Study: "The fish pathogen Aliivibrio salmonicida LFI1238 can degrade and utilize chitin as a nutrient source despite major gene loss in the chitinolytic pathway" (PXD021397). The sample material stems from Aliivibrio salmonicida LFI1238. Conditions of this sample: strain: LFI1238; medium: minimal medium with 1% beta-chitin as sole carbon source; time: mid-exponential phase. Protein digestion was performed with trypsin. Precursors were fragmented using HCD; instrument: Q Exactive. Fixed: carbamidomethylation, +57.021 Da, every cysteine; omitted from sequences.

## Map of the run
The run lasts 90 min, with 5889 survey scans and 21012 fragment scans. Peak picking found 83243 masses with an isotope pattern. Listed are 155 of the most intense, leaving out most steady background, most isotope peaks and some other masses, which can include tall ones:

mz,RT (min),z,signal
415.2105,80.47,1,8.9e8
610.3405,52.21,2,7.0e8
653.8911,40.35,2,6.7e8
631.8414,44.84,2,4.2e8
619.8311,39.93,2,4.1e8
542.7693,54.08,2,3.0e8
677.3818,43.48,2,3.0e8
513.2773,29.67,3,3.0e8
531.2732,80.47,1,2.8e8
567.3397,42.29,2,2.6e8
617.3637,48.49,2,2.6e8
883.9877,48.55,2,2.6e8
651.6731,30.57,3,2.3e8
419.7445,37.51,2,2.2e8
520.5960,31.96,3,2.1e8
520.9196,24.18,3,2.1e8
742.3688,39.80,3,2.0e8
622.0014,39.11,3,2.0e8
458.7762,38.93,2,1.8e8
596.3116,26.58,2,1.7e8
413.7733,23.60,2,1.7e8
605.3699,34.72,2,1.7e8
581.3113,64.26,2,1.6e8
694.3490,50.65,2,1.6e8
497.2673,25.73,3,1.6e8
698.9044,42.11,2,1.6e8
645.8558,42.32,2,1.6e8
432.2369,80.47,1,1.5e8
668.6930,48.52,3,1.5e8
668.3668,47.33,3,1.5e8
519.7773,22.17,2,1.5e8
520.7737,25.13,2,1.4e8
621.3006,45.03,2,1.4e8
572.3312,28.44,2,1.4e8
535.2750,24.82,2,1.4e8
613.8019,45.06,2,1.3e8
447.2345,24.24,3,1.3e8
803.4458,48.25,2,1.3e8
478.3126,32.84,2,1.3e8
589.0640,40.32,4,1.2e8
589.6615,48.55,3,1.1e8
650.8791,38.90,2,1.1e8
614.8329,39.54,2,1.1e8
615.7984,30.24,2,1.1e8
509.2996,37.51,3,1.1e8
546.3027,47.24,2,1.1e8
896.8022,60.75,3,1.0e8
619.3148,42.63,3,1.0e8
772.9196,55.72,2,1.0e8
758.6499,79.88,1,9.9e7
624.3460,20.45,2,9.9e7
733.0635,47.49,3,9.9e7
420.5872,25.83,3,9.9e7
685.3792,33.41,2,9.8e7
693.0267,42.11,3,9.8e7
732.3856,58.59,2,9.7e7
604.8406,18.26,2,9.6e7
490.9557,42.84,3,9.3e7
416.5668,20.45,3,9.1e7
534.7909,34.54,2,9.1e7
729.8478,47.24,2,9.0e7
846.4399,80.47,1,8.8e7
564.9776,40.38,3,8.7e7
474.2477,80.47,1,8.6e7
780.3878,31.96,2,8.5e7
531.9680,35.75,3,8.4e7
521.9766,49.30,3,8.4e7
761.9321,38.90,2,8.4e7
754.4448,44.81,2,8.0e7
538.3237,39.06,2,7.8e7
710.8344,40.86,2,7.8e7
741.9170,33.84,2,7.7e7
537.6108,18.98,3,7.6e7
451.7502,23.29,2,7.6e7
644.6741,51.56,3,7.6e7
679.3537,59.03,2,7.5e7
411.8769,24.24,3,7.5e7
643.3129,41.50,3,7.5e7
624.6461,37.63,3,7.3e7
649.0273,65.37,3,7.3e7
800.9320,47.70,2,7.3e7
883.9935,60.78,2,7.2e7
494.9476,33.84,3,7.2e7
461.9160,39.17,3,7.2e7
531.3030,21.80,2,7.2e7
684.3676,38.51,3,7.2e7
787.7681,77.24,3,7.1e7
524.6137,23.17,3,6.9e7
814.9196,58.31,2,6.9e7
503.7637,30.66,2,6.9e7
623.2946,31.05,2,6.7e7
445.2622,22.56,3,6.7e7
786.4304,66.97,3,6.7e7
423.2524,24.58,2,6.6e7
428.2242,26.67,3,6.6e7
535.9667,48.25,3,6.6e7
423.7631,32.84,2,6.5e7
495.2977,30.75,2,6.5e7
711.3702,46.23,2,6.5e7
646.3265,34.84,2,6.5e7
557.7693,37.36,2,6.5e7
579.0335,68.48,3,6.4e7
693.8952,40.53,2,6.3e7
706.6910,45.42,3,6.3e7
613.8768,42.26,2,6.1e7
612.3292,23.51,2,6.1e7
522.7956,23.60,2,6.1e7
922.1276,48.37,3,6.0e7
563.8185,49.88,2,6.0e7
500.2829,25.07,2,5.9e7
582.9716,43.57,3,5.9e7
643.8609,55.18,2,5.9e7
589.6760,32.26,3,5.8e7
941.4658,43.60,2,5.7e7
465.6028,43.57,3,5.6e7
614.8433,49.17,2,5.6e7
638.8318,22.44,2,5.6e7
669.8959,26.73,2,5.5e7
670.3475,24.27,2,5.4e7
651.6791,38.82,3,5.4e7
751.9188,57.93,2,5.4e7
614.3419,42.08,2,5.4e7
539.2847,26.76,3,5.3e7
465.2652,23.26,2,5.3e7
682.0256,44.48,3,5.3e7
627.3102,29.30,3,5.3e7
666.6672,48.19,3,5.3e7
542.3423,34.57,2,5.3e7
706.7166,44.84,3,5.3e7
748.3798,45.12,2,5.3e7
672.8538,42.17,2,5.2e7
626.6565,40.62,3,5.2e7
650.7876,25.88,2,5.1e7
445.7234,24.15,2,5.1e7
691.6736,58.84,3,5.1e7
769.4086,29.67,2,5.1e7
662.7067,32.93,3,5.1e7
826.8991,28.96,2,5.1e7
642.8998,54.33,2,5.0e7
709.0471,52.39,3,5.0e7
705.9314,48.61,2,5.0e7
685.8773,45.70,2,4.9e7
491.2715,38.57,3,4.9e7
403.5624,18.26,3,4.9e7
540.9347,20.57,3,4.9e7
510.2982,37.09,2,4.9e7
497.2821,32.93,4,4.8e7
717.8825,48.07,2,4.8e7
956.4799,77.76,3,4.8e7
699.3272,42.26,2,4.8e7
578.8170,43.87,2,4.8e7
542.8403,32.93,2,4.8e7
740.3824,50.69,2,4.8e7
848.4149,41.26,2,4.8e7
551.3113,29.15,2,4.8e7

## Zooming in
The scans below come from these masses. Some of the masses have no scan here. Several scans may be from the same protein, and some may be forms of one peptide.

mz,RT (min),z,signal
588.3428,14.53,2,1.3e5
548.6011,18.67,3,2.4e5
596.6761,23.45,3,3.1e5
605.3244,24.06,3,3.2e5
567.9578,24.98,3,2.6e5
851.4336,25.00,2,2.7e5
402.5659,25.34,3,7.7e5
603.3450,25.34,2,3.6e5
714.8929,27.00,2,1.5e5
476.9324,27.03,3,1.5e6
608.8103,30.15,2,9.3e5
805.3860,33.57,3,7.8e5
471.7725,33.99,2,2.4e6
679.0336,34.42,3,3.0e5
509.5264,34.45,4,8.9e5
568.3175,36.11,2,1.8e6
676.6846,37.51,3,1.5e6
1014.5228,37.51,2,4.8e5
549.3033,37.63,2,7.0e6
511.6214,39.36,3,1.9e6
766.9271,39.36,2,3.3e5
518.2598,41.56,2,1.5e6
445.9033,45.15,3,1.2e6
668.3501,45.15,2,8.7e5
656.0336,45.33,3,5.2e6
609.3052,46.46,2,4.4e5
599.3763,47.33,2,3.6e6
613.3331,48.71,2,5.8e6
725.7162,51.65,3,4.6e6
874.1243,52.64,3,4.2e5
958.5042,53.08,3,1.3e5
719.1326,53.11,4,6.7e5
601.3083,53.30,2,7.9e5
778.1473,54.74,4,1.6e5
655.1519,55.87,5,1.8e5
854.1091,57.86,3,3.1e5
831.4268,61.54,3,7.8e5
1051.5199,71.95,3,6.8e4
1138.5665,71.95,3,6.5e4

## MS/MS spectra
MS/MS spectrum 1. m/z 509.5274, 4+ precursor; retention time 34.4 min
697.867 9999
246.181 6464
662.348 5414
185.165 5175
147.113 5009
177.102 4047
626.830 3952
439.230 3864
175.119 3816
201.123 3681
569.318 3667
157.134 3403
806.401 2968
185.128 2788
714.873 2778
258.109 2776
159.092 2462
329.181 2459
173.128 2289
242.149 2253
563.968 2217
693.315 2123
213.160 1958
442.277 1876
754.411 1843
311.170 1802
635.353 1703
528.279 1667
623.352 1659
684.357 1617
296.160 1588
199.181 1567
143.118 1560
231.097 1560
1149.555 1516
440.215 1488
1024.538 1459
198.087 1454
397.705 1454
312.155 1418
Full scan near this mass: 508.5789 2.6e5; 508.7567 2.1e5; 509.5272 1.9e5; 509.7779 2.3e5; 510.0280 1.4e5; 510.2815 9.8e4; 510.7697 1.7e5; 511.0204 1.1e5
Proposed peptide: QSLQALAADIKDRYSEVK
Conf.: 99%
Other candidates: none close
Protein: Exported protein (VSAL_I1830, B6ENM2)
Peak labels: 697.867 y12^2+, 246.181 y2, 662.348 y11^2+, 147.113 y1, 626.830 y10^2+, 439.230 b4-18, 201.123 int(SL), 569.318 y9^2+, 157.134 int(AL-28), 185.128 int(AL), 258.109 int(AAD), 329.181 b3, 173.128 int(SL-28), 242.149 int(LQ), 754.411 y13^2+, 311.170 b3-18, 528.279 b5, 623.352 b6-18, 440.215 b4-17, 1024.538 y8, 198.087 b2-18, 312.155 b3-17

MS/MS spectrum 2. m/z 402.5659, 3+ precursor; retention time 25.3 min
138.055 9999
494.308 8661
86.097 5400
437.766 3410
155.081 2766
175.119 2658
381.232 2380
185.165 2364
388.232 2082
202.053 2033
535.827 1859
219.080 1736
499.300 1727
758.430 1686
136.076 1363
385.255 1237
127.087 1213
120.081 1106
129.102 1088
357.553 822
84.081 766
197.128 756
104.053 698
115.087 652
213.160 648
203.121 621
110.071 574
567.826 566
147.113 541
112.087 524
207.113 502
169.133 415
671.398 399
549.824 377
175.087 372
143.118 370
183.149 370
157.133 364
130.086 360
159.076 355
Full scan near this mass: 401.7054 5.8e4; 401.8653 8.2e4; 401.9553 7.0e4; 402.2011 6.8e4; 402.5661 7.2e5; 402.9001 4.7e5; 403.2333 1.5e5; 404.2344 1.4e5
Proposed peptide: AM(ox)LVSFRPLR
Conf.: 99%
Other candidates: none close
Protein: Exported protein (VSAL_I1830, B6ENM2)
Peak labels: 494.308 y8^2+, 86.097 imm(L/I), 437.766 y7^2+, 155.081 b2-64, 175.119 y1, 381.232 prec-64^3+, 185.165 int(LV-28), 388.232 y6^2+, 535.827 y9-64^2+, 219.080 b2, 758.430 y6-17, 385.255 y3, 120.081 imm(F), 104.053 imm(M), 213.160 int(LV), 567.826 y9^2+, 112.087 imm(R-17), 671.398 y5-17

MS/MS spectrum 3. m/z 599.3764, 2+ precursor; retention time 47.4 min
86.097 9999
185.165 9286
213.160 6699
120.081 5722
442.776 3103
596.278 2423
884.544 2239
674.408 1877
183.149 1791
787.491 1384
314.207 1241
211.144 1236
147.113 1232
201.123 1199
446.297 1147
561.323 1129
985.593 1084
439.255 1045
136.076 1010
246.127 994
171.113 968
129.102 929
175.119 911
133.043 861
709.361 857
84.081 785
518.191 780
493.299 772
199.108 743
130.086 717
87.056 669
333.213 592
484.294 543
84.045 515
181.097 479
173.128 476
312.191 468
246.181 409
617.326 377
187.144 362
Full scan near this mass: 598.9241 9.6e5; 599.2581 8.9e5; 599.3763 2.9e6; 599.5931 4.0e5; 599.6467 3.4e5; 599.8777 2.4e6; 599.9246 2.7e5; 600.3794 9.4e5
Proposed peptide: LVTPLLDLSVK
Conf.: 99%
Other candidates: none close
Protein: Exported protein (VSAL_I1830, B6ENM2)
Peak labels: 86.097 imm(L/I), 185.165 a2, 213.160 b2, 442.776 y8^2+, 884.544 y8, 674.408 y6, 183.149 int(PL-28), 787.491 y7, 314.207 b3, 211.144 int(PL), 147.113 y1, 201.123 int(VT), 446.297 y4, 561.323 y5, 985.593 y9, 439.255 int(PLLD), 171.113 int(TP-28), 129.102 y1-18, 84.081 imm(K-17), 493.299 y9^2+, 199.108 int(TP), 130.086 y1-17, 333.213 y3, 484.294 y9-18^2+, 181.097 int(TP-18), 173.128 int(VT-28), 312.191 int(TPL), 246.181 y2

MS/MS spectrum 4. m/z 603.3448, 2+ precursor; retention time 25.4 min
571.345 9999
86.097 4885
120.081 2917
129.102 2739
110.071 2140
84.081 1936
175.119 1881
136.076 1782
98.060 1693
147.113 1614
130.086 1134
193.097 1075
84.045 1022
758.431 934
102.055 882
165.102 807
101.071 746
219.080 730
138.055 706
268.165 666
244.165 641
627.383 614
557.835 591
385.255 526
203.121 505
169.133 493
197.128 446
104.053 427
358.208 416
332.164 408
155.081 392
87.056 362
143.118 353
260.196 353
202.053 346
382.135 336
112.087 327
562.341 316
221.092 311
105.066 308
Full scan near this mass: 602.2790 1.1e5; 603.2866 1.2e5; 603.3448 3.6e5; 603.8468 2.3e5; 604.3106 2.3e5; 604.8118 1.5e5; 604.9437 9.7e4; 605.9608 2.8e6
Same neutral mass as scan 2, at another charge and at about the same time. Shared peaks include that scan's b2, y1 and y3.
Proposed peptide: AM(ox)LVSFRPLR
Conf.: 90%
Other candidates: none close
Protein: Exported protein (VSAL_I1830, B6ENM2)
Peak labels: 571.345 prec-64^2+, 86.097 imm(L/I), 120.081 imm(F), 175.119 y1, 758.431 y6-17, 219.080 b2, 268.165 b3-64, 385.255 y3, 104.053 imm(M), 332.164 b3, 155.081 b2-64, 112.087 imm(R-17)

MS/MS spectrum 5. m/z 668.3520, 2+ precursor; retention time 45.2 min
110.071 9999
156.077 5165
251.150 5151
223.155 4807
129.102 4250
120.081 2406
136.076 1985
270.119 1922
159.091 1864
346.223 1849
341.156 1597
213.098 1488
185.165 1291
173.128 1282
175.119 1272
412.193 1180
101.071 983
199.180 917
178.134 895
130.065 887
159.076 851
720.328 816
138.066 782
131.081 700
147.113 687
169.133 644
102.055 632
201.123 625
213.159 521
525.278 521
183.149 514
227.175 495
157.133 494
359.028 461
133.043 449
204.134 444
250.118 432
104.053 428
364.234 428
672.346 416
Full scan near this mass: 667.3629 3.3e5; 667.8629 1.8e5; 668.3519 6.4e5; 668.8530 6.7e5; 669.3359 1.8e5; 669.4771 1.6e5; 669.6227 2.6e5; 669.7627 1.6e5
Proposed peptide: HLLNWFLAAGGH
Conf.: 99%
Other candidates: none close
Protein: Exported protein (VSAL_I1830, B6ENM2)
Peak labels: 110.071 imm(H), 156.077 y1, 251.150 b2, 223.155 a2, 120.081 imm(F), 270.119 y3, 159.091 imm(W), 346.223 b3-18, 341.156 y4, 213.098 y2, 412.193 y5, 199.180 int(LL-28), 138.066 y1-18, 525.278 y6, 227.175 int(LL), 364.234 b3, 672.346 y7

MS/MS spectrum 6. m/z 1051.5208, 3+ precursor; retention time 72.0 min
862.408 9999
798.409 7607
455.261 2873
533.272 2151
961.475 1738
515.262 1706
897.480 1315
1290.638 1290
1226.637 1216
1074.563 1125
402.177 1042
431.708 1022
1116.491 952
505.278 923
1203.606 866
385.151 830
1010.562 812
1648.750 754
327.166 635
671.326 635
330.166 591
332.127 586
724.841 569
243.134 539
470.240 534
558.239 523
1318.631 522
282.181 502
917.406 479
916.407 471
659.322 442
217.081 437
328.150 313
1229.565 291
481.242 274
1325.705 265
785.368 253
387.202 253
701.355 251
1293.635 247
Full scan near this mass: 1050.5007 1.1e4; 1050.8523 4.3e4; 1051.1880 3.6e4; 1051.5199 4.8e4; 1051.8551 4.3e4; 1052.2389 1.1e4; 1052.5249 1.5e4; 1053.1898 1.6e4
Proposed peptide: GLSFGAPTETEINMAELVSELVPSM(ox)EQVR picked at isotope +2
Conf.: 90%
Other candidates: none close
Protein: Glutamate-1-semialdehyde 2,1-aminomutase (hemL, B6EL04)
Peak labels: 862.408 y7, 798.409 y7-64, 533.272 b6, 515.262 b6-18, 897.480 y8-64, 1290.638 y11, 1226.637 y11-64, 1074.563 y9, 431.708 y7^2+, 505.278 a6, 1010.562 y9-64, 1648.750 b16, 327.166 int(GAPT), 671.326 int(PTETEI), 330.166 int(SEL), 332.127 int(MAE), 243.134 int(EI), 558.239 int(PTETE), 217.081 int(SE), 328.150 int(PTE), 481.242 y8^2+, 1325.705 y12-64, 387.202 b4-18, 701.355 y6-64

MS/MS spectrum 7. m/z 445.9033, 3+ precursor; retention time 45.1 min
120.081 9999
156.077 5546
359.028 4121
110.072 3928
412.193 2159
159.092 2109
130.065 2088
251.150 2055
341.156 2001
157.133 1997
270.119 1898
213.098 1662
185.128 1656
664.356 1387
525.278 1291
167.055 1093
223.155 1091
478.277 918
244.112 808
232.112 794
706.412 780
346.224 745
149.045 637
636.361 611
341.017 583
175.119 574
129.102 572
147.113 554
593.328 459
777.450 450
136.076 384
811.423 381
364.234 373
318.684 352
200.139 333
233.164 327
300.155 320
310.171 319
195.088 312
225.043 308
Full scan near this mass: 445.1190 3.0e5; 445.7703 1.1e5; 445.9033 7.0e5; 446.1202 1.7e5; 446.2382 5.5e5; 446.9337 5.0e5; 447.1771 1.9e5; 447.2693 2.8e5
Same neutral mass as scan 5, at another charge and at about the same time. Shared peaks include scan 5's b2, b3, y1, y2, y3, y4, y5 and y6.
Proposed peptide: HLLNWFLAAGGH
Conf.: 99%
Other candidates: none close
Protein: Exported protein (VSAL_I1830, B6ENM2)
Peak labels: 120.081 imm(F), 156.077 y1, 110.072 imm(H), 412.193 y5, 159.092 imm(W), 251.150 b2, 341.156 y4, 157.133 int(LA-28), 270.119 y3, 213.098 y2, 185.128 int(LA), 664.356 b5, 525.278 y6, 223.155 a2, 478.277 b4, 346.224 b3-18, 636.361 a5, 811.423 b6, 364.234 b3, 195.088 y2-18

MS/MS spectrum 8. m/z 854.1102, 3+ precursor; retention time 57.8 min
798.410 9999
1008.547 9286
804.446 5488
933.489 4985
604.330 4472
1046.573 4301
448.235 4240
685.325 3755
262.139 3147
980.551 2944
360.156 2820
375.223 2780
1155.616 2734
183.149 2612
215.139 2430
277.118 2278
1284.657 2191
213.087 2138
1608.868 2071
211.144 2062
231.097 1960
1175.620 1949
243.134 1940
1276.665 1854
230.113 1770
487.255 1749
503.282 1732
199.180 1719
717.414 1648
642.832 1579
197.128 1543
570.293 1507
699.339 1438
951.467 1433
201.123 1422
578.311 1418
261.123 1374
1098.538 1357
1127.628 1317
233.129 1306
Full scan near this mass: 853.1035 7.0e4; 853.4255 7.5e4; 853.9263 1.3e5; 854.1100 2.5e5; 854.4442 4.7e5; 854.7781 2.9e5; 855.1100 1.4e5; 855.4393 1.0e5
Proposed peptide: VNDRAELPIFETELESLTQLDK
Conf.: 99%
Other candidates: none close
Protein: Fructosamine kinase (VSAL_I1385, B6EKI4)
Peak labels: 798.410 b7, 1008.547 b9, 804.446 y7, 933.489 y8, 604.330 y5, 1046.573 y9, 448.235 b8^2+, 685.325 b6, 262.139 y2, 980.551 a9, 375.223 y3, 1155.616 b10, 183.149 int(LP-28), 215.139 int(LT), 277.118 int(FE), 1284.657 b11, 213.087 int(ET-18), 211.144 int(LP), 231.097 int(ET), 1175.620 y10, 243.134 int(EL), 1276.665 y11, 230.113 int(TQ), 487.255 int(PIFE), 503.282 y4, 717.414 y6, 642.832 b11^2+, 197.128 int(LT-18), 201.123 int(SL), 578.311 b10^2+, 1127.628 a10

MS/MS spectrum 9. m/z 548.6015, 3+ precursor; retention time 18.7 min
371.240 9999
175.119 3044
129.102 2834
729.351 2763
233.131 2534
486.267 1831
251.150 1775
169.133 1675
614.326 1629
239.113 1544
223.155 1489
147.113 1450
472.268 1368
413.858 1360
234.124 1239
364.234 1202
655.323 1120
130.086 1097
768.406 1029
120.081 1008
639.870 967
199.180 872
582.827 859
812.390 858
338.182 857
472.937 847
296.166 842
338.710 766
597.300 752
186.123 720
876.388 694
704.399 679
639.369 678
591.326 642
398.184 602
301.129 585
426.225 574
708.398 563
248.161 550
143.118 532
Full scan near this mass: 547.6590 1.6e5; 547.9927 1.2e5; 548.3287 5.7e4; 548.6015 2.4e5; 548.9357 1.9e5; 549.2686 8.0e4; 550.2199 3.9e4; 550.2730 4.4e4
Proposed peptide: M(ox)ITHVGIM(ox)DQDPVR
Conf.: 98%
Other candidates: none close
Protein: Exported protein (VSAL_I1830, B6ENM2)
Peak labels: 371.240 y3, 175.119 y1, 729.351 y6, 233.131 a2, 486.267 y4, 614.326 y5, 239.113 int(TH), 655.323 b6, 768.406 b7, 812.390 y7-64, 338.182 int(THV), 597.300 y5-17, 186.123 y3^2+, 876.388 y7, 591.326 b6-64

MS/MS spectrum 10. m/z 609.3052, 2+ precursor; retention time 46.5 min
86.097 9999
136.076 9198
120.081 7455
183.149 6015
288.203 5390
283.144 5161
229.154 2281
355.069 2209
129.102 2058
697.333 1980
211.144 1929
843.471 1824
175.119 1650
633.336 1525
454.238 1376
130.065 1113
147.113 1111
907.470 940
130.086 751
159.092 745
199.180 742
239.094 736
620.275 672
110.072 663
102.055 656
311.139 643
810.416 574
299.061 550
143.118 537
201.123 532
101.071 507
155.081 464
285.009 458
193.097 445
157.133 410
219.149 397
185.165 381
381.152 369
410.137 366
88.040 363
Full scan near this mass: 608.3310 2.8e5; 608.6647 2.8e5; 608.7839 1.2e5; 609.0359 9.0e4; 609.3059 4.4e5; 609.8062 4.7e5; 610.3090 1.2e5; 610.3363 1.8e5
Proposed peptide: YFPIFM(ox)DIR
Conf.: 99%
Other candidates: none close
Protein: precorrin-2 dehydrogenase (VSAL_I2058, B6EHT0)
Peak labels: 86.097 imm(L/I), 136.076 imm(Y), 120.081 imm(F), 183.149 int(PI-28), 288.203 y2, 283.144 a2, 697.333 y5, 211.144 int(PI), 843.471 y7-64, 175.119 y1, 633.336 y5-64, 454.238 y7^2+, 907.470 y7, 620.275 int(PIFM(ox)D), 311.139 b2, 810.416 y6, 410.137 int(FM(ox)D), 88.040 imm(D)

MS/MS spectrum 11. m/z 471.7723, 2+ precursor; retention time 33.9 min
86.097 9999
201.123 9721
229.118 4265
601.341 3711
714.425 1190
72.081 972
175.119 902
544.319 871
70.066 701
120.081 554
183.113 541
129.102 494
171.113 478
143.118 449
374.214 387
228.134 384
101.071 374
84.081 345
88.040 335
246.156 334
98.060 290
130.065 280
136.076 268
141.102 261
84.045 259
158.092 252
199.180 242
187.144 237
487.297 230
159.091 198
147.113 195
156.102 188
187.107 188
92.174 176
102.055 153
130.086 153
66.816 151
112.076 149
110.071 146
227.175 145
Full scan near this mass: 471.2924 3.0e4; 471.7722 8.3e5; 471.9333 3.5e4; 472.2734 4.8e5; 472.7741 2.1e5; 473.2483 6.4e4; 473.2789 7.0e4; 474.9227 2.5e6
Proposed peptide: DLLGGLQAR
Conf.: 99%
Other candidates: none close
Protein: Exported protein (VSAL_I1830, B6ENM2)
Peak labels: 86.097 imm(L/I), 201.123 a2, 229.118 b2, 601.341 y6, 714.425 y7, 175.119 y1, 544.319 y5, 171.113 int(LG), 143.118 int(LG-28), 374.214 y3, 228.134 int(LGG), 101.071 imm(Q), 88.040 a1, 246.156 y2, 84.045 imm(Q-17), 158.092 y1-17, 199.180 int(LL-28), 487.297 y4, 227.175 int(LL)

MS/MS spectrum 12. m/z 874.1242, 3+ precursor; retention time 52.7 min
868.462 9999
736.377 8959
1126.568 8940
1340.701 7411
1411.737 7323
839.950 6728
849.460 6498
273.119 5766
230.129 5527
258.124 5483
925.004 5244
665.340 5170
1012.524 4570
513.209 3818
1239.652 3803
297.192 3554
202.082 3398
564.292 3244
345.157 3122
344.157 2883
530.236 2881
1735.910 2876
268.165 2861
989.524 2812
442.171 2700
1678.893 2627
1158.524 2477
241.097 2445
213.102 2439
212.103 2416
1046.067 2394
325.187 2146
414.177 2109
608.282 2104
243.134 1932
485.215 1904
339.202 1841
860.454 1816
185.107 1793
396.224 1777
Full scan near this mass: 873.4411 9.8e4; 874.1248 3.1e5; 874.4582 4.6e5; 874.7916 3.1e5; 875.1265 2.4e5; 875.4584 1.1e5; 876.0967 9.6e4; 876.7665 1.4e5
Proposed peptide: WASNALELGPGLATLNYLATTCRK
Conf.: 99%
Other candidates: none close
Protein: Exported protein (VSAL_I1830, B6ENM2)
Peak labels: 868.462 y16^2+, 736.377 y6, 1126.568 y9, 1340.701 y11, 1411.737 y12, 839.950 y15^2+, 849.460 y7, 273.119 int(ASN), 230.129 a2, 258.124 b2, 925.004 y17^2+, 665.340 y5, 1012.524 y8, 513.209 b5-17, 1239.652 y10, 202.082 int(SN), 564.292 y4, 345.157 b3, 344.157 int(ASNA), 530.236 b5, 1735.910 y16, 268.165 int(LGP), 989.524 y18^2+, 442.171 b4-17, 1678.893 y15, 212.103 int(GPG), 1046.067 y19^2+, 325.187 int(LGPG), 243.134 int(LE), 339.202 int(PGLA)

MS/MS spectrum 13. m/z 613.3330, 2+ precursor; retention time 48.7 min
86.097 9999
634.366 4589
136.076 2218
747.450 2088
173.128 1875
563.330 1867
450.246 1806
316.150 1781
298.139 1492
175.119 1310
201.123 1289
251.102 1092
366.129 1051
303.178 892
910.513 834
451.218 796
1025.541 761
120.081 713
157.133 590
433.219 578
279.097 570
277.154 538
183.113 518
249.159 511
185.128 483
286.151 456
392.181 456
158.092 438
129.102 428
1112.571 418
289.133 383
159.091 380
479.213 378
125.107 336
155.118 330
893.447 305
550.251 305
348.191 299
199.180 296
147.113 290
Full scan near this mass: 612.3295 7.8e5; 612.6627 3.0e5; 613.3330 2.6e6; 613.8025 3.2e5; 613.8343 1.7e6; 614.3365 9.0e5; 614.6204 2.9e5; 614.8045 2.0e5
Proposed peptide: LSDYLAIFGAR
Conf.: 99%
Other candidates: none close
Protein: Exported protein (VSAL_I1830, B6ENM2)
Peak labels: 86.097 imm(L/I), 634.366 y6, 136.076 imm(Y), 747.450 y7, 173.128 a2, 563.330 y5, 450.246 y4, 316.150 b3, 298.139 b3-18, 175.119 y1, 201.123 b2, 251.102 int(DY-28), 366.129 int(SDY), 303.178 y3, 910.513 y8, 451.218 a4, 1025.541 y9, 120.081 imm(F), 157.133 int(LA-28), 433.219 y4-17, 279.097 int(DY), 277.154 int(YL), 183.113 b2-18, 249.159 int(YL-28), 185.128 int(LA), 286.151 y3-17, 392.181 int(DYL), 158.092 y1-17, 1112.571 y10, 479.213 b4, 348.191 int(YLA)

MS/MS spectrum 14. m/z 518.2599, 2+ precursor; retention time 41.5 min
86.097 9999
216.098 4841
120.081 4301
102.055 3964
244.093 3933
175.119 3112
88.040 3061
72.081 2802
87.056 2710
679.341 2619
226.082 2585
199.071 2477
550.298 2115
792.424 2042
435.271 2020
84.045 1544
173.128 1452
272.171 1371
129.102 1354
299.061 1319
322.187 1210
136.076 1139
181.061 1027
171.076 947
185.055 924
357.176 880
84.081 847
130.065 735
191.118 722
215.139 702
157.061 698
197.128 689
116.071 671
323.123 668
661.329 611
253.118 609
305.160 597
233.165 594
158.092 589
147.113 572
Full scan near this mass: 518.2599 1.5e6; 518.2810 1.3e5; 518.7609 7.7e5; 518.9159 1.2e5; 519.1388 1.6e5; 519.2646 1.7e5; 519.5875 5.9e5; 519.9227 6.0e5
Proposed peptide: NELEDLFR
Conf.: 99%
Other candidates: none close
Protein: precorrin-2 dehydrogenase (VSAL_I2058, B6EHT0)
Peak labels: 86.097 imm(L/I), 216.098 a2, 120.081 imm(F), 102.055 imm(E), 244.093 b2, 175.119 y1, 88.040 imm(D), 87.056 a1, 679.341 y5, 226.082 b2-18, 550.298 y4, 792.424 y6, 435.271 y3, 84.045 imm(E-18), 322.187 y2, 357.176 b3, 661.329 y5-18, 305.160 y2-17, 158.092 y1-17

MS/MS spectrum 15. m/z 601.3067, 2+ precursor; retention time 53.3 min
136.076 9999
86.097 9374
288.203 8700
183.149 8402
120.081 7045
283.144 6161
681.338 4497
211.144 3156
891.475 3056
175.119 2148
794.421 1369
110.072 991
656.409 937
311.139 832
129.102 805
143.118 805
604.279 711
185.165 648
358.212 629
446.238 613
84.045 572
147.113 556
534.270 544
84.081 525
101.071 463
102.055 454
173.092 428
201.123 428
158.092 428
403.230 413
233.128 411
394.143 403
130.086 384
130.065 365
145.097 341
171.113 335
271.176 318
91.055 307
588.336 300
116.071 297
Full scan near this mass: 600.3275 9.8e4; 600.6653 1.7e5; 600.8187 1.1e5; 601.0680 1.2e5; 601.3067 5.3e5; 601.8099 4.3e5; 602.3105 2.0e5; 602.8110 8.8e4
Relative to scan 10, the neutral mass is about 16.00 Da lighter. Recurring here: scan 10's b2, y1 and y2. Shifted by that mass, divided by the ion's charge: that scan's y5 to 681.338, y6 to 794.421, y7 to 891.475, y7^2+ to 446.238.
Proposed peptide: YFPIFMDIR
Conf.: 99%
Other candidates: none close
Protein: precorrin-2 dehydrogenase (VSAL_I2058, B6EHT0)
Peak labels: 136.076 imm(Y), 86.097 imm(L/I), 288.203 y2, 183.149 int(PI-28), 120.081 imm(F), 283.144 a2, 681.338 y5, 211.144 int(PI), 891.475 y7, 175.119 y1, 794.421 y6, 311.139 b2, 604.279 int(PIFMD), 358.212 int(FPI), 446.238 y7^2+, 534.270 y4, 158.092 y1-17, 403.230 y3, 394.143 int(FMD), 271.176 y2-17

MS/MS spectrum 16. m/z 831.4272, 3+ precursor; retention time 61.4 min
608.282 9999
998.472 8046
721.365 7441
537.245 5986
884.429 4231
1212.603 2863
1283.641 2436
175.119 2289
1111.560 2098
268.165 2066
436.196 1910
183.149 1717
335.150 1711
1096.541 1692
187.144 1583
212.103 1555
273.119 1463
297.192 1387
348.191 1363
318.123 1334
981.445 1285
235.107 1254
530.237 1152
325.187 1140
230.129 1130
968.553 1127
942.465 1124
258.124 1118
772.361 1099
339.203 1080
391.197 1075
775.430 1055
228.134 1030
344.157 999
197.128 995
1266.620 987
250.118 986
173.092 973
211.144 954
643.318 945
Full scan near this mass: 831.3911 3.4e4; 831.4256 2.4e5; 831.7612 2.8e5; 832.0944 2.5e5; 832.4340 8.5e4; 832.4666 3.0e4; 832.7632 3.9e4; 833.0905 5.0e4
Compared with scan 12, this peptide measures about 128.09 Da lighter. Recurring here: scan 12's b2 and b5. Shifted by that mass: that scan's y4 to 436.196 (y3 here), y5 to 537.245 (y4 here), y6 to 608.282 (y5 here), y7 to 721.365 (y6 here), y8 to 884.429 (y7 here).
Proposed peptide: WASNALELGPGLATLNYLATTCR
Conf.: 99%
Other candidates: none close
Protein: Exported protein (VSAL_I1830, B6ENM2)
Peak labels: 608.282 y5, 998.472 y8, 721.365 y6, 537.245 y4, 884.429 y7, 1212.603 y10, 1283.641 y11, 175.119 y1, 1111.560 y9, 268.165 int(LGP), 436.196 y3, 335.150 y2, 1096.541 b11, 212.103 int(GPG), 273.119 int(ASN), 348.191 int(YLA), 318.123 y2-17, 981.445 y8-17, 530.237 b5, 325.187 int(LGPG), 230.129 a2, 942.465 b9, 258.124 b2, 772.361 b7, 339.203 int(PGLA), 391.197 int(LNY), 228.134 int(LN), 344.157 int(ASNA), 1266.620 y11-17, 173.092 int(AT), 643.318 b6

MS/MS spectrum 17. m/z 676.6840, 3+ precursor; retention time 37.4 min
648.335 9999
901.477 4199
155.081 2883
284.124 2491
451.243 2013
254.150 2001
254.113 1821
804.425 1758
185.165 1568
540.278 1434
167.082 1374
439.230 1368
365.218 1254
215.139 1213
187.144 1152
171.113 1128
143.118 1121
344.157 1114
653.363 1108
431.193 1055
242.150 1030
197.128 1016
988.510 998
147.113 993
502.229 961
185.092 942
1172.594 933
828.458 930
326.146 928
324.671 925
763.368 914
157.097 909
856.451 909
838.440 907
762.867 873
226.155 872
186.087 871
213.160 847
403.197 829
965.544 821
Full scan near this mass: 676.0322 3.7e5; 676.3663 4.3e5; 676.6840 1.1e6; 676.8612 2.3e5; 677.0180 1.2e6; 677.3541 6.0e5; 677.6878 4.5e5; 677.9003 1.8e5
Proposed peptide: AGSGALTLGQPSSPGVPADFAK
Conf.: 90%
Other candidates: none close
Protein: Glutamate-1-semialdehyde 2,1-aminomutase (hemL, B6EL04)
Peak labels: 648.335 y6, 901.477 y9, 155.081 int(PG), 284.124 int(PAD), 451.243 y9^2+, 254.150 int(PGV), 804.425 y8, 540.278 b7-18, 167.082 int(PS-18), 439.230 b6-18, 365.218 y3, 215.139 int(LT), 187.144 int(LT-28), 171.113 int(LG), 143.118 int(LG-28), 344.157 b5, 653.363 b8-18, 431.193 int(PADF), 242.150 int(GAL), 197.128 int(VP), 988.510 y10, 147.113 y1, 502.229 int(PADFA), 185.092 int(PS), 1172.594 y12, 828.458 a10, 326.146 b5-18, 324.671 y6^2+, 157.097 int(GV), 856.451 b10, 838.440 b10-18, 186.087 int(GQ)

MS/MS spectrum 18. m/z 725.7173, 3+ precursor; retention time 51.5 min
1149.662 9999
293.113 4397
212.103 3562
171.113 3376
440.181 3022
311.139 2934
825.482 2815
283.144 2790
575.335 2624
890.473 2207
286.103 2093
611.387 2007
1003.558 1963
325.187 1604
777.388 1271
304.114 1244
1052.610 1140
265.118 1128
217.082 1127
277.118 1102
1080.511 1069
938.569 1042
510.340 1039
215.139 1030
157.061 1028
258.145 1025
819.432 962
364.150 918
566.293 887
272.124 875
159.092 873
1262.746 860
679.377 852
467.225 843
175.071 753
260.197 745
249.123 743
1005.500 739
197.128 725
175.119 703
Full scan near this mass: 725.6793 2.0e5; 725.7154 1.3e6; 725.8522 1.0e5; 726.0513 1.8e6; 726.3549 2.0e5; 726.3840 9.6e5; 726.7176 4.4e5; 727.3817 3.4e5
Proposed peptide: GISSEFYEIPNIVDTHLIK
Conf.: 99%
Other candidates: none close
Protein: Exported protein (VSAL_I1830, B6ENM2)
Peak labels: 1149.662 y10, 171.113 b2, 440.181 int(EFY), 825.482 y7, 575.335 y10^2+, 286.103 int(SSE-18), 611.387 y5, 325.187 int(IPN), 304.114 int(SSE), 1052.610 y9, 938.569 y8, 510.340 y4, 258.145 b3, 364.150 int(SEF), 1262.746 y11, 467.225 int(DTHL), 260.197 y2

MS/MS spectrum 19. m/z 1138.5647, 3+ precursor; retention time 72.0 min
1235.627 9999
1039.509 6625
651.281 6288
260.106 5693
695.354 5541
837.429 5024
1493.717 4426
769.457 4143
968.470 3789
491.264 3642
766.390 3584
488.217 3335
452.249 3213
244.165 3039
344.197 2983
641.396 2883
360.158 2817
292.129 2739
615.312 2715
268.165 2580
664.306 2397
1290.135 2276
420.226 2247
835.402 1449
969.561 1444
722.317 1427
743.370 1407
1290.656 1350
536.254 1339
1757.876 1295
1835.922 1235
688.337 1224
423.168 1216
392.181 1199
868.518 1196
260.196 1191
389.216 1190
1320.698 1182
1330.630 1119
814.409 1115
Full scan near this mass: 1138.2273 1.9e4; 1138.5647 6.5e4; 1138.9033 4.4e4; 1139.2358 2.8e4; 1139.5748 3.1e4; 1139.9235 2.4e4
Proposed peptide: DIMQYIAPTGPVYQAGTLSGNPVAMAAGFACLK picked at isotope +1
Conf.: 85%
Other candidates: none close
Protein: Glutamate-1-semialdehyde 2,1-aminomutase (hemL, B6EL04)
Peak labels: 1235.627 y12, 1039.509 y10, 651.281 b5, 260.106 int(MQ), 695.354 y6, 837.429 y8, 1493.717 y15, 968.470 y9, 491.264 y4, 766.390 y7, 488.217 b4, 452.249 int(PTGPV), 360.158 b3, 292.129 int(QY), 615.312 int(PTGPVY), 268.165 int(PVA), 420.226 y3, 835.402 b7, 536.254 int(IMQY), 1835.922 y19, 423.168 int(MQY), 260.196 y2

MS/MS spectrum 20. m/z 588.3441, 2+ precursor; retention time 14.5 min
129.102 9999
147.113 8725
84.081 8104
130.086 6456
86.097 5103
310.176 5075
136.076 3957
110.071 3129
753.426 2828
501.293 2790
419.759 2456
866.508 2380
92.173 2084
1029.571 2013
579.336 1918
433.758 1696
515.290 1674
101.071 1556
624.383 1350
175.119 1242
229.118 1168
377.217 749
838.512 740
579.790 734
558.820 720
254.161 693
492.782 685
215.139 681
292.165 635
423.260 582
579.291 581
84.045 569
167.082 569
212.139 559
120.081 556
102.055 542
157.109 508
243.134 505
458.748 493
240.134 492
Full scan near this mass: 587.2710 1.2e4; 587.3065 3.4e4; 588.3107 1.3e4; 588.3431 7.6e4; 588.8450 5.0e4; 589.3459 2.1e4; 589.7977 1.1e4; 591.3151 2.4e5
Proposed peptide: RPEKLELYK
Conf.: 99%
Other candidates: none close
Protein: ATP-dependent 6-phosphofructokinase (pfkA, B6EMS4)
Peak labels: 129.102 y1-18, 147.113 y1, 84.081 imm(K-17), 130.086 y1-17, 86.097 imm(L/I), 310.176 y2, 136.076 imm(Y), 753.426 b6, 866.508 b7, 1029.571 b8, 579.336 prec-18^2+, 433.758 b7^2+, 515.290 b8^2+, 624.383 b5, 377.217 b6^2+, 838.512 a7, 254.161 b2, 215.139 int(LE-28), 292.165 y2-18, 423.260 y3, 84.045 imm(E-18), 102.055 imm(E), 243.134 int(LE)

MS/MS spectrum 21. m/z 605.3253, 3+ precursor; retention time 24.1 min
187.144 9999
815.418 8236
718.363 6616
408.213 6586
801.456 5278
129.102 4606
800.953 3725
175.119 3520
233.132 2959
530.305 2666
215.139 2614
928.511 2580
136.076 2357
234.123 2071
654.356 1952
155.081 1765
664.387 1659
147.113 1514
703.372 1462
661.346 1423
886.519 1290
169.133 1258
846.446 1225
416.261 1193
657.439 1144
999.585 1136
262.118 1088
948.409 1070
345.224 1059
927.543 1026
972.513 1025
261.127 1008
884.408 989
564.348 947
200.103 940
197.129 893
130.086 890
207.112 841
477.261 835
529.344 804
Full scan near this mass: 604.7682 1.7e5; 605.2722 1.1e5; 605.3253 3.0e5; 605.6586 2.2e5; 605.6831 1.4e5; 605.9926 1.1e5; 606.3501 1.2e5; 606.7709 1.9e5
Proposed peptide: KIGVLTSGGDAPGMNAAVR
Conf.: 90%
Other candidates: none close
Protein: ATP-dependent 6-phosphofructokinase (pfkA, B6EMS4)
Peak labels: 815.418 y8, 718.363 y7, 408.213 y8^2+, 175.119 y1, 530.305 y5, 928.511 b10, 661.346 y6, 416.261 y4, 345.224 y3

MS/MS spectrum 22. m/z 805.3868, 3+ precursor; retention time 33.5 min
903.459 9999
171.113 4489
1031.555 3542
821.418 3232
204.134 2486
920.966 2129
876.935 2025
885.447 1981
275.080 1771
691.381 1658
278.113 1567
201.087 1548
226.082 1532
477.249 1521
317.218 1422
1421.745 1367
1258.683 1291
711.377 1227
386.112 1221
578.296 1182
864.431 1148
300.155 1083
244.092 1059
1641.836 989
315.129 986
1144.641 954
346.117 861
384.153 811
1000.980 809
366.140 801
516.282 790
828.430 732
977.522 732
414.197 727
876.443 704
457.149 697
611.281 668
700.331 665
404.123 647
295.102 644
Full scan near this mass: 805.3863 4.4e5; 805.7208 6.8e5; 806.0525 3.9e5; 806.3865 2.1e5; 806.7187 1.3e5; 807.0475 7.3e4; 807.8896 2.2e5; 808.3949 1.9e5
Proposed peptide: VAENCAQGYYNIKPDLTCLGK
Conf.: 99%
Other candidates: none close
Protein: Glutamate-1-semialdehyde 2,1-aminomutase (hemL, B6EL04)
Peak labels: 903.459 y8, 171.113 b2, 1031.555 y9, 821.418 y14^2+, 204.134 y2, 920.966 y16^2+, 876.935 y15-17^2+, 885.447 y15^2+, 275.080 int(NC), 691.381 y6, 278.113 int(YN), 201.087 int(AE), 226.082 int(EN-18), 477.249 y4, 317.218 y3, 1421.745 y12, 1258.683 y11, 711.377 y12^2+, 386.112 int(ENC-18), 578.296 y5, 300.155 b3, 244.092 int(EN), 1641.836 y14, 315.129 int(AEN), 1144.641 y10, 346.117 int(NCA), 384.153 int(GYY), 1000.980 y17^2+, 516.282 y9^2+, 414.197 b4, 876.443 y15-18^2+, 700.331 int(PDLTCL), 404.123 int(ENC)

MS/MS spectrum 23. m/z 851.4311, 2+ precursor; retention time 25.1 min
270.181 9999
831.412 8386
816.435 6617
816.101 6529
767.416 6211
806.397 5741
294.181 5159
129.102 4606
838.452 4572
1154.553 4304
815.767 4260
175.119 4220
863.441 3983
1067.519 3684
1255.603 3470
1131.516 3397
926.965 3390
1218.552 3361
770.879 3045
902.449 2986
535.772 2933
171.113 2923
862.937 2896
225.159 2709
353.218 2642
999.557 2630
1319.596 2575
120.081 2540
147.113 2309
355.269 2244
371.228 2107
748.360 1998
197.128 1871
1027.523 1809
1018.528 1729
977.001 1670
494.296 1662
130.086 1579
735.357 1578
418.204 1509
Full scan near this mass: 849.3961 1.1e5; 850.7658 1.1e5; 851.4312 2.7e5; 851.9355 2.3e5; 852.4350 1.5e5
Proposed peptide: IGVLTSGGDAPGM(ox)NAAVR
Conf.: 90%
Other candidates: none close
Protein: ATP-dependent 6-phosphofructokinase (pfkA, B6EMS4)
Peak labels: 270.181 b3, 831.412 y8, 767.416 y8-64, 838.452 y9-64, 1154.553 b13-18, 175.119 y1, 1067.519 y12-64, 1255.603 y14-64, 1131.516 y12, 1218.552 y13, 902.449 y9, 171.113 b2, 1319.596 y14, 371.228 int(GVLT)

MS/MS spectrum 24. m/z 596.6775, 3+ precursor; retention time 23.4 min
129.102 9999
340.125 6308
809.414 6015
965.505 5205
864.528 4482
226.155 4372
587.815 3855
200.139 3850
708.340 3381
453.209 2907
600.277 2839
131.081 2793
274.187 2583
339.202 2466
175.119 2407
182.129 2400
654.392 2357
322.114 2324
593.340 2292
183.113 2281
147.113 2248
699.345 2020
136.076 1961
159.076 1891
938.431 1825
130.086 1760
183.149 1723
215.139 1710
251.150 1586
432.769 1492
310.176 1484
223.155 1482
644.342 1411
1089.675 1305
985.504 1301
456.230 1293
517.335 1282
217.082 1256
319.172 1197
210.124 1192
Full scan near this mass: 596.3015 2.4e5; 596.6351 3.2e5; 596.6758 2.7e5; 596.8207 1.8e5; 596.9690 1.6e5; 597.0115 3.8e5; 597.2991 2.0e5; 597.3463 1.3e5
Proposed peptide: SDHIFVPKPIHIGVTK
Conf.: 99%
Other candidates: none close
Protein: Fructosamine kinase (VSAL_I1385, B6EKI4)
Peak labels: 129.102 y1-18, 340.125 b3, 864.528 y8, 453.209 b4, 600.277 b5, 654.392 y6, 322.114 b3-18, 147.113 y1, 699.345 b6, 130.086 y1-17, 432.769 y8^2+, 1089.675 y10, 517.335 y5

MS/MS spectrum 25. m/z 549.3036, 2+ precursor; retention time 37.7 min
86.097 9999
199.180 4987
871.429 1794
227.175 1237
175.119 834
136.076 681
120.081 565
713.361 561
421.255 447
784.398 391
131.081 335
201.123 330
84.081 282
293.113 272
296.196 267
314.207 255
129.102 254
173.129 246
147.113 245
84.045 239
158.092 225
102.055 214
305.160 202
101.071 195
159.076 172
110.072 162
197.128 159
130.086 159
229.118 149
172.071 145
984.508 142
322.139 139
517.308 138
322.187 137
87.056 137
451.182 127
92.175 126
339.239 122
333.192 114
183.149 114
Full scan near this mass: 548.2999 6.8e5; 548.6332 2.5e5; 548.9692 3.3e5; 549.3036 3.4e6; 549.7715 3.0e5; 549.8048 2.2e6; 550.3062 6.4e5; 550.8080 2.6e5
Proposed peptide: LLSAYEVFR
Conf.: 99%
Other candidates: none close
Protein: Exported protein (VSAL_I1830, B6ENM2)
Peak labels: 86.097 imm(L/I), 199.180 a2, 871.429 y7, 227.175 b2, 175.119 y1, 136.076 imm(Y), 120.081 imm(F), 713.361 y5, 421.255 y3, 784.398 y6, 131.081 int(SA-28), 201.123 int(LS), 293.113 int(YE), 296.196 b3-18, 314.207 b3, 173.129 int(LS-28), 84.045 imm(E-18), 158.092 y1-17, 102.055 imm(E), 305.160 y2-17, 159.076 int(SA), 229.118 int(EV), 984.508 y8, 322.139 int(SAY), 322.187 y2, 451.182 int(SAYE)

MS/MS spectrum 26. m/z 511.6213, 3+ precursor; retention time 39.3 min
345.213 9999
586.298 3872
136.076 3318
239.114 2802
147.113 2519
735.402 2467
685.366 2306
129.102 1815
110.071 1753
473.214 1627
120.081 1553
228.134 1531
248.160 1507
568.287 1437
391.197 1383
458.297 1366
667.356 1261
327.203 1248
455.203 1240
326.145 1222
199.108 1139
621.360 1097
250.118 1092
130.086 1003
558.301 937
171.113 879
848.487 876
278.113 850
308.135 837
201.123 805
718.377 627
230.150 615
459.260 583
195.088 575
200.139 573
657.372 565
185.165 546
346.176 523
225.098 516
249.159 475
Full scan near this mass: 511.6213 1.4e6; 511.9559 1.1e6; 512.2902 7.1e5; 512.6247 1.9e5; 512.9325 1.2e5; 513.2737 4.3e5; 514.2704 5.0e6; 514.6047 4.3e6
Proposed peptide: THSFLVLNYLPTK
Conf.: 99%
Other candidates: none close
Protein: Fructosamine kinase (VSAL_I1385, B6EKI4)
Peak labels: 345.213 y3, 586.298 b5, 136.076 imm(Y), 239.114 b2, 147.113 y1, 735.402 y6, 685.366 b6, 129.102 y1-18, 110.071 imm(H), 473.214 b4, 120.081 imm(F), 228.134 int(LN), 248.160 y2, 568.287 b5-18, 391.197 int(LNY), 458.297 y4, 667.356 b6-18, 327.203 y3-18, 455.203 b4-18, 326.145 b3, 199.108 int(PT), 621.360 y5, 250.118 int(NY-28), 130.086 y1-17, 558.301 a5, 171.113 int(PT-28), 848.487 y7, 278.113 int(NY), 308.135 b3-18, 718.377 y6-17, 230.150 y2-18, 200.139 int(LN-28), 657.372 a6, 225.098 int(HS)

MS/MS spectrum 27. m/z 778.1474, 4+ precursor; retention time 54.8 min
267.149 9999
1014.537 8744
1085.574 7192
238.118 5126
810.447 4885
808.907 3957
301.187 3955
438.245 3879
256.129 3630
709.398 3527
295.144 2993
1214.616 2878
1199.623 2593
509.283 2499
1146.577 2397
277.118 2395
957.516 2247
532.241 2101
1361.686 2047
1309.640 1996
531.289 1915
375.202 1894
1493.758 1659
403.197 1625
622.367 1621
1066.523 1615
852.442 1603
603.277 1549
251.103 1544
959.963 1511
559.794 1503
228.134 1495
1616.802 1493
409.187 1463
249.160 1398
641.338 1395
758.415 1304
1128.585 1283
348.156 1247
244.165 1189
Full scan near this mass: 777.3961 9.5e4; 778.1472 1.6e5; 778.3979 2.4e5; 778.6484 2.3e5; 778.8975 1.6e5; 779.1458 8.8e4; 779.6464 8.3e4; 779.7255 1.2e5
Proposed peptide: FFNLM(ox)LAHGVYLAPSAFEAGFTSLAHGPK
Conf.: 99%
Other candidates: none close
Protein: Glutamate-1-semialdehyde 2,1-aminomutase (hemL, B6EL04)
Peak labels: 267.149 a2, 1014.537 y10, 1085.574 y11, 238.118 int(APS-18), 810.447 y8, 808.907 y16^2+, 301.187 y3, 438.245 y4, 256.129 int(APS), 709.398 y7, 295.144 b2, 1214.616 y12, 509.283 y5, 1146.577 b10, 277.118 int(FE), 957.516 y9, 532.241 int(PSAFE), 1361.686 y13, 1309.640 b11, 375.202 int(FNL), 1493.758 b13, 403.197 int(PSAF), 622.367 y6, 603.277 int(PSAFEA), 228.134 int(NL), 1616.802 y16, 409.187 b3, 348.156 int(AFE), 244.165 y2

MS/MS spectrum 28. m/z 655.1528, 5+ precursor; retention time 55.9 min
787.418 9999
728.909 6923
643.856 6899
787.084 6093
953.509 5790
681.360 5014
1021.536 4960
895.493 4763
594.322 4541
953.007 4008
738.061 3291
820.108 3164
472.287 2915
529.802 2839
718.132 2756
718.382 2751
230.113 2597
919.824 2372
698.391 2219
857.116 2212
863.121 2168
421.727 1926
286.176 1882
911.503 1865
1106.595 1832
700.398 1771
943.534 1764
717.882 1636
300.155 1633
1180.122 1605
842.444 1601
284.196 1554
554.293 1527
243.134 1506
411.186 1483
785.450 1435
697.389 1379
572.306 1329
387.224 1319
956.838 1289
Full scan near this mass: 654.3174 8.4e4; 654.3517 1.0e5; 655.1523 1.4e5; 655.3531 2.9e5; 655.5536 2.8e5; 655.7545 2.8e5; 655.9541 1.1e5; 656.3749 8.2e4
Proposed peptide: TALTQGLEVFGIHDGYLGLVEDRIEKLER
Conf.: 99%
Other candidates: none close
Protein: ATP-dependent 6-phosphofructokinase (pfkA, B6EMS4)
Peak labels: 787.418 y20^3+ isotope, 728.909 y12^2+, 643.856 y10^2+, 787.084 y20^3+, 953.509 y16^2+ isotope, 681.360 y17^3+, 1021.536 y17^2+, 895.493 y15^2+, 594.322 y9^2+, 953.007 y16^2+, 738.061 y19^3+, 820.108 y21^3+, 472.287 y7^2+, 529.802 y8^2+, 230.113 int(TQ), 919.824 y24^3+, 863.121 y22^3+, 286.176 b3, 1106.595 y19^2+, 700.398 y11^2+, 300.155 int(GLE), 1180.122 y20^2+, 284.196 int(LGL), 554.293 b6-18, 243.134 int(LE), 785.450 y13^2+, 572.306 b6, 387.224 b4

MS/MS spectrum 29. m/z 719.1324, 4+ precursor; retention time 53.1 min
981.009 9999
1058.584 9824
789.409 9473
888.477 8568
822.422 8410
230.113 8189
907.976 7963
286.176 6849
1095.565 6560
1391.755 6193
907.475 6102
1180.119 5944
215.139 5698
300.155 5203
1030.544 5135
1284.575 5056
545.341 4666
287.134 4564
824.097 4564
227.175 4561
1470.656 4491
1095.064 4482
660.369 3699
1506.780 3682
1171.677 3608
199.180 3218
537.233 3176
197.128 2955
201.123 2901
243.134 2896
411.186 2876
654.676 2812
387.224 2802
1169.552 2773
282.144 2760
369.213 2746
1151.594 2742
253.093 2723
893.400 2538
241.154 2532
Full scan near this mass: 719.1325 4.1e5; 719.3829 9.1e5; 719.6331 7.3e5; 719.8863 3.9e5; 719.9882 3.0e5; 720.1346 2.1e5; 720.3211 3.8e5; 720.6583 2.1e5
Against scan 28, the neutral mass is about 398.23 Da lighter. Shared peaks include scan 28's b3 and b4. Shifted by that mass, divided by the ion's charge: scan 28's y17^2+ to 822.422 (y14^2+ here), y19^2+ to 907.475 (y16^2+ here), y20^2+ to 981.009 (y17^2+ here).
Proposed peptide: TALTQGLEVFGIHDGYLGLVEDRIEK
Conf.: 98%
Other candidates: none close
Protein: ATP-dependent 6-phosphofructokinase (pfkA, B6EMS4)
Peak labels: 981.009 y17^2+, 1058.584 y9, 789.409 y6, 888.477 y7, 822.422 y14^2+, 230.113 int(TQ), 907.976 y16^2+ isotope, 286.176 b3, 1095.565 y19^2+ isotope, 1391.755 y12, 907.475 y16^2+, 1180.119 y21^2+, 215.139 int(LT), 300.155 int(GLE), 1030.544 y18^2+, 545.341 y4, 287.134 int(TQG), 1095.064 y19^2+, 660.369 y5, 1506.780 y13, 1171.677 y10, 197.128 int(LT-18), 243.134 int(LE), 387.224 b4, 282.144 int(GLE-18), 369.213 b4-18, 253.093 int(HD)

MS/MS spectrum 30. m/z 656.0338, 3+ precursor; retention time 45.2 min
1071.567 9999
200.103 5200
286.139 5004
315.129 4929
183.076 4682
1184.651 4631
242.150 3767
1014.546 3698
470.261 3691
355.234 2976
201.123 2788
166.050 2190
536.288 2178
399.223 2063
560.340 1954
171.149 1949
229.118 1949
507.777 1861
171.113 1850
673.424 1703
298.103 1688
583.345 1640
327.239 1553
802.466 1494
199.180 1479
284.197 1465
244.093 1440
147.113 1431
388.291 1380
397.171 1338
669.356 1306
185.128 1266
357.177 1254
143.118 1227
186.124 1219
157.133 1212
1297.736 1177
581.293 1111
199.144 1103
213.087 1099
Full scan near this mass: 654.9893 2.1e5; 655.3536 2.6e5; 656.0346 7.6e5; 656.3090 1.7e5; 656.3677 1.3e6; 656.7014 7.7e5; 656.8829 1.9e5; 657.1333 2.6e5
Proposed peptide: AQDLGLAIIGPDELGDLKK
Conf.: 99%
Other candidates: none close
Protein: Exported protein (VSAL_I1830, B6ENM2)
Peak labels: 1071.567 y10, 200.103 b2, 286.139 int(DLG), 315.129 b3, 183.076 b2-17, 1184.651 y11, 242.150 int(GLA), 1014.546 y9, 355.234 int(LGLA), 201.123 int(DL-28), 536.288 y10^2+, 399.223 int(DLGL), 560.340 y5, 229.118 int(DL), 507.777 y9^2+, 171.113 int(LG), 673.424 y6, 298.103 b3-17, 802.466 y7, 284.197 int(LGL), 244.093 int(QD), 147.113 y1, 388.291 y3, 669.356 b7, 185.128 int(LA), 357.177 int(QDL), 143.118 int(LG-28), 157.133 int(LA-28), 1297.736 y12, 581.293 b6-17, 213.087 int(PD)

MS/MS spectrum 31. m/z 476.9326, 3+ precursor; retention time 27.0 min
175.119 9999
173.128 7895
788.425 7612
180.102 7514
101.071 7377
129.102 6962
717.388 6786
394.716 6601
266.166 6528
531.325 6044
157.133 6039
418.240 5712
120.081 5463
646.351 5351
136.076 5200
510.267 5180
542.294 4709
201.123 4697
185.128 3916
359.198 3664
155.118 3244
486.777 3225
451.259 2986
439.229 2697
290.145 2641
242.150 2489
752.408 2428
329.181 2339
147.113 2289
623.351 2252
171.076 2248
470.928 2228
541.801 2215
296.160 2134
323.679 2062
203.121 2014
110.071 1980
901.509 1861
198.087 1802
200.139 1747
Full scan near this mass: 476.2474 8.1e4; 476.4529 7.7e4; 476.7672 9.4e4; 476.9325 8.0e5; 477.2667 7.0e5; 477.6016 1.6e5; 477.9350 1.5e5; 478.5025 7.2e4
Against scan 1, the neutral mass is about 606.30 Da lighter. The peaks in common include that scan's b3. Shifted by that mass, divided by the ion's charge: that scan's y8 to 418.240 (y3 here), y9^2+ to 266.166 (y4^2+ here), y10^2+ to 323.679 (y5^2+ here), y11^2+ to 359.198 (y6^2+ here), y12^2+ to 394.716 (y7^2+ here).
Proposed peptide: QSLQALAADIKDR
Conf.: 99%
Other candidates: none close
Protein: Exported protein (VSAL_I1830, B6ENM2)
Peak labels: 175.119 y1, 173.128 int(SL-28), 788.425 y7, 101.071 a1, 717.388 y6, 394.716 y7^2+, 266.166 y4^2+, 531.325 y4, 157.133 int(AL-28), 418.240 y3, 646.351 y5, 510.267 b5-18, 542.294 y10-17^2+, 201.123 int(SL), 185.128 int(AL), 359.198 y6^2+, 486.777 y9^2+, 451.259 y8^2+, 439.229 b4-18, 290.145 y2, 242.150 int(LQ), 329.181 b3, 623.351 b6-18, 470.928 prec-18^3+, 541.801 y10-18^2+, 323.679 y5^2+, 901.509 y8, 198.087 b2-18

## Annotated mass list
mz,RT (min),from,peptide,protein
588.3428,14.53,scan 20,RPEKLELYK,pfkA
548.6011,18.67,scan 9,M(ox)ITHVGIM(ox)DQDPVR,Exported protein (B6ENM2)
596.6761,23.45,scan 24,SDHIFVPKPIHIGVTK,Fructosamine kinase (B6EKI4)
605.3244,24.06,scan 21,KIGVLTSGGDAPGMNAAVR,pfkA
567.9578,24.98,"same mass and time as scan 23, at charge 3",IGVLTSGGDAPGM(ox)NAAVR,pfkA
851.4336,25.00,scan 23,IGVLTSGGDAPGM(ox)NAAVR,pfkA
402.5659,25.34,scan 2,AM(ox)LVSFRPLR,Exported protein (B6ENM2)
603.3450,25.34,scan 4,AM(ox)LVSFRPLR,Exported protein (B6ENM2)
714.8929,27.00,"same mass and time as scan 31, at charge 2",QSLQALAADIKDR,Exported protein (B6ENM2)
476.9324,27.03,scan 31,QSLQALAADIKDR,Exported protein (B6ENM2)
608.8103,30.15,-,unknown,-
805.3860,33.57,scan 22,VAENCAQGYYNIKPDLTCLGK,hemL
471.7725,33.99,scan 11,DLLGGLQAR,Exported protein (B6ENM2)
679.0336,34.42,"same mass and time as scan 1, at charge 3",QSLQALAADIKDRYSEVK,Exported protein (B6ENM2)
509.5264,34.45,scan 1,QSLQALAADIKDRYSEVK,Exported protein (B6ENM2)
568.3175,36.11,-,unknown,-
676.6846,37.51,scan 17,AGSGALTLGQPSSPGVPADFAK,hemL
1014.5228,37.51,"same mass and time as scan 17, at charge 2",AGSGALTLGQPSSPGVPADFAK,hemL
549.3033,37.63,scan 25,LLSAYEVFR,Exported protein (B6ENM2)
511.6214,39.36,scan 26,THSFLVLNYLPTK,Fructosamine kinase (B6EKI4)
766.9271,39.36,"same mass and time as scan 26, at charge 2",THSFLVLNYLPTK,Fructosamine kinase (B6EKI4)
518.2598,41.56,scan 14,NELEDLFR,precorrin-2 dehydrogenase (B6EHT0)
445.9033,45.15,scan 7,HLLNWFLAAGGH,Exported protein (B6ENM2)
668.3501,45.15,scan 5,HLLNWFLAAGGH,Exported protein (B6ENM2)
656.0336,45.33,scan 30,AQDLGLAIIGPDELGDLKK,Exported protein (B6ENM2)
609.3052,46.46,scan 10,YFPIFM(ox)DIR,precorrin-2 dehydrogenase (B6EHT0)
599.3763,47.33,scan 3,LVTPLLDLSVK,Exported protein (B6ENM2)
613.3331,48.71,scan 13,LSDYLAIFGAR,Exported protein (B6ENM2)
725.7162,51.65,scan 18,GISSEFYEIPNIVDTHLIK,Exported protein (B6ENM2)
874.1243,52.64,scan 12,WASNALELGPGLATLNYLATTCRK,Exported protein (B6ENM2)
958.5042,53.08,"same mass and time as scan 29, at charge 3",TALTQGLEVFGIHDGYLGLVEDRIEK,pfkA
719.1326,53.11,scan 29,TALTQGLEVFGIHDGYLGLVEDRIEK,pfkA
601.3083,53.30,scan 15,YFPIFMDIR,precorrin-2 dehydrogenase (B6EHT0)
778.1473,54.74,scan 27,FFNLM(ox)LAHGVYLAPSAFEAGFTSLAHGPK,hemL
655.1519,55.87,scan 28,TALTQGLEVFGIHDGYLGLVEDRIEKLER,pfkA
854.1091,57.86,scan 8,VNDRAELPIFETELESLTQLDK,Fructosamine kinase (B6EKI4)
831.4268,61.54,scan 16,WASNALELGPGLATLNYLATTCR,Exported protein (B6ENM2)
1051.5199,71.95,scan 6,GLSFGAPTETEINMAELVSELVPSM(ox)EQVR picked at isotope +2,hemL
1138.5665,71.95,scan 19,DIMQYIAPTGPVYQAGTLSGNPVAMAAGFACLK picked at isotope +1,hemL

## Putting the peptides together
- Scans 1, 2, 3, 4, 5, 7, 9, 11, 12, 13, 16, 18, 25, 30 and 31: 13 peptides of Exported protein (VSAL_I1830, B6ENM2). These scans cover residues 1-25, 52-88, 99-107, 142-152, 175-198, 328-346 and 353-383 of its 383 residues.
- Scans 6, 17, 19, 22 and 27: 5 peptides of Glutamate-1-semialdehyde 2,1-aminomutase (hemL, B6EL04). These scans cover residues 82-110, 153-174, 245-265, 281-313 and 382-410 of its 431 residues.
- Scans 8, 24 and 26: 3 peptides of Fructosamine kinase (VSAL_I1385, B6EKI4). These scans cover residues 47-97 of its 288 residues.
- Scans 10, 14 and 15: 2 peptides of precorrin-2 dehydrogenase (VSAL_I2058, B6EHT0). These scans cover residues 3-11 and 196-203 of its 313 residues.
- Scans 20, 21, 23, 28 and 29: 5 peptides of ATP-dependent 6-phosphofructokinase (pfkA, B6EMS4). These scans cover residues 4-22, 27-55 and 306-314 of its 320 residues.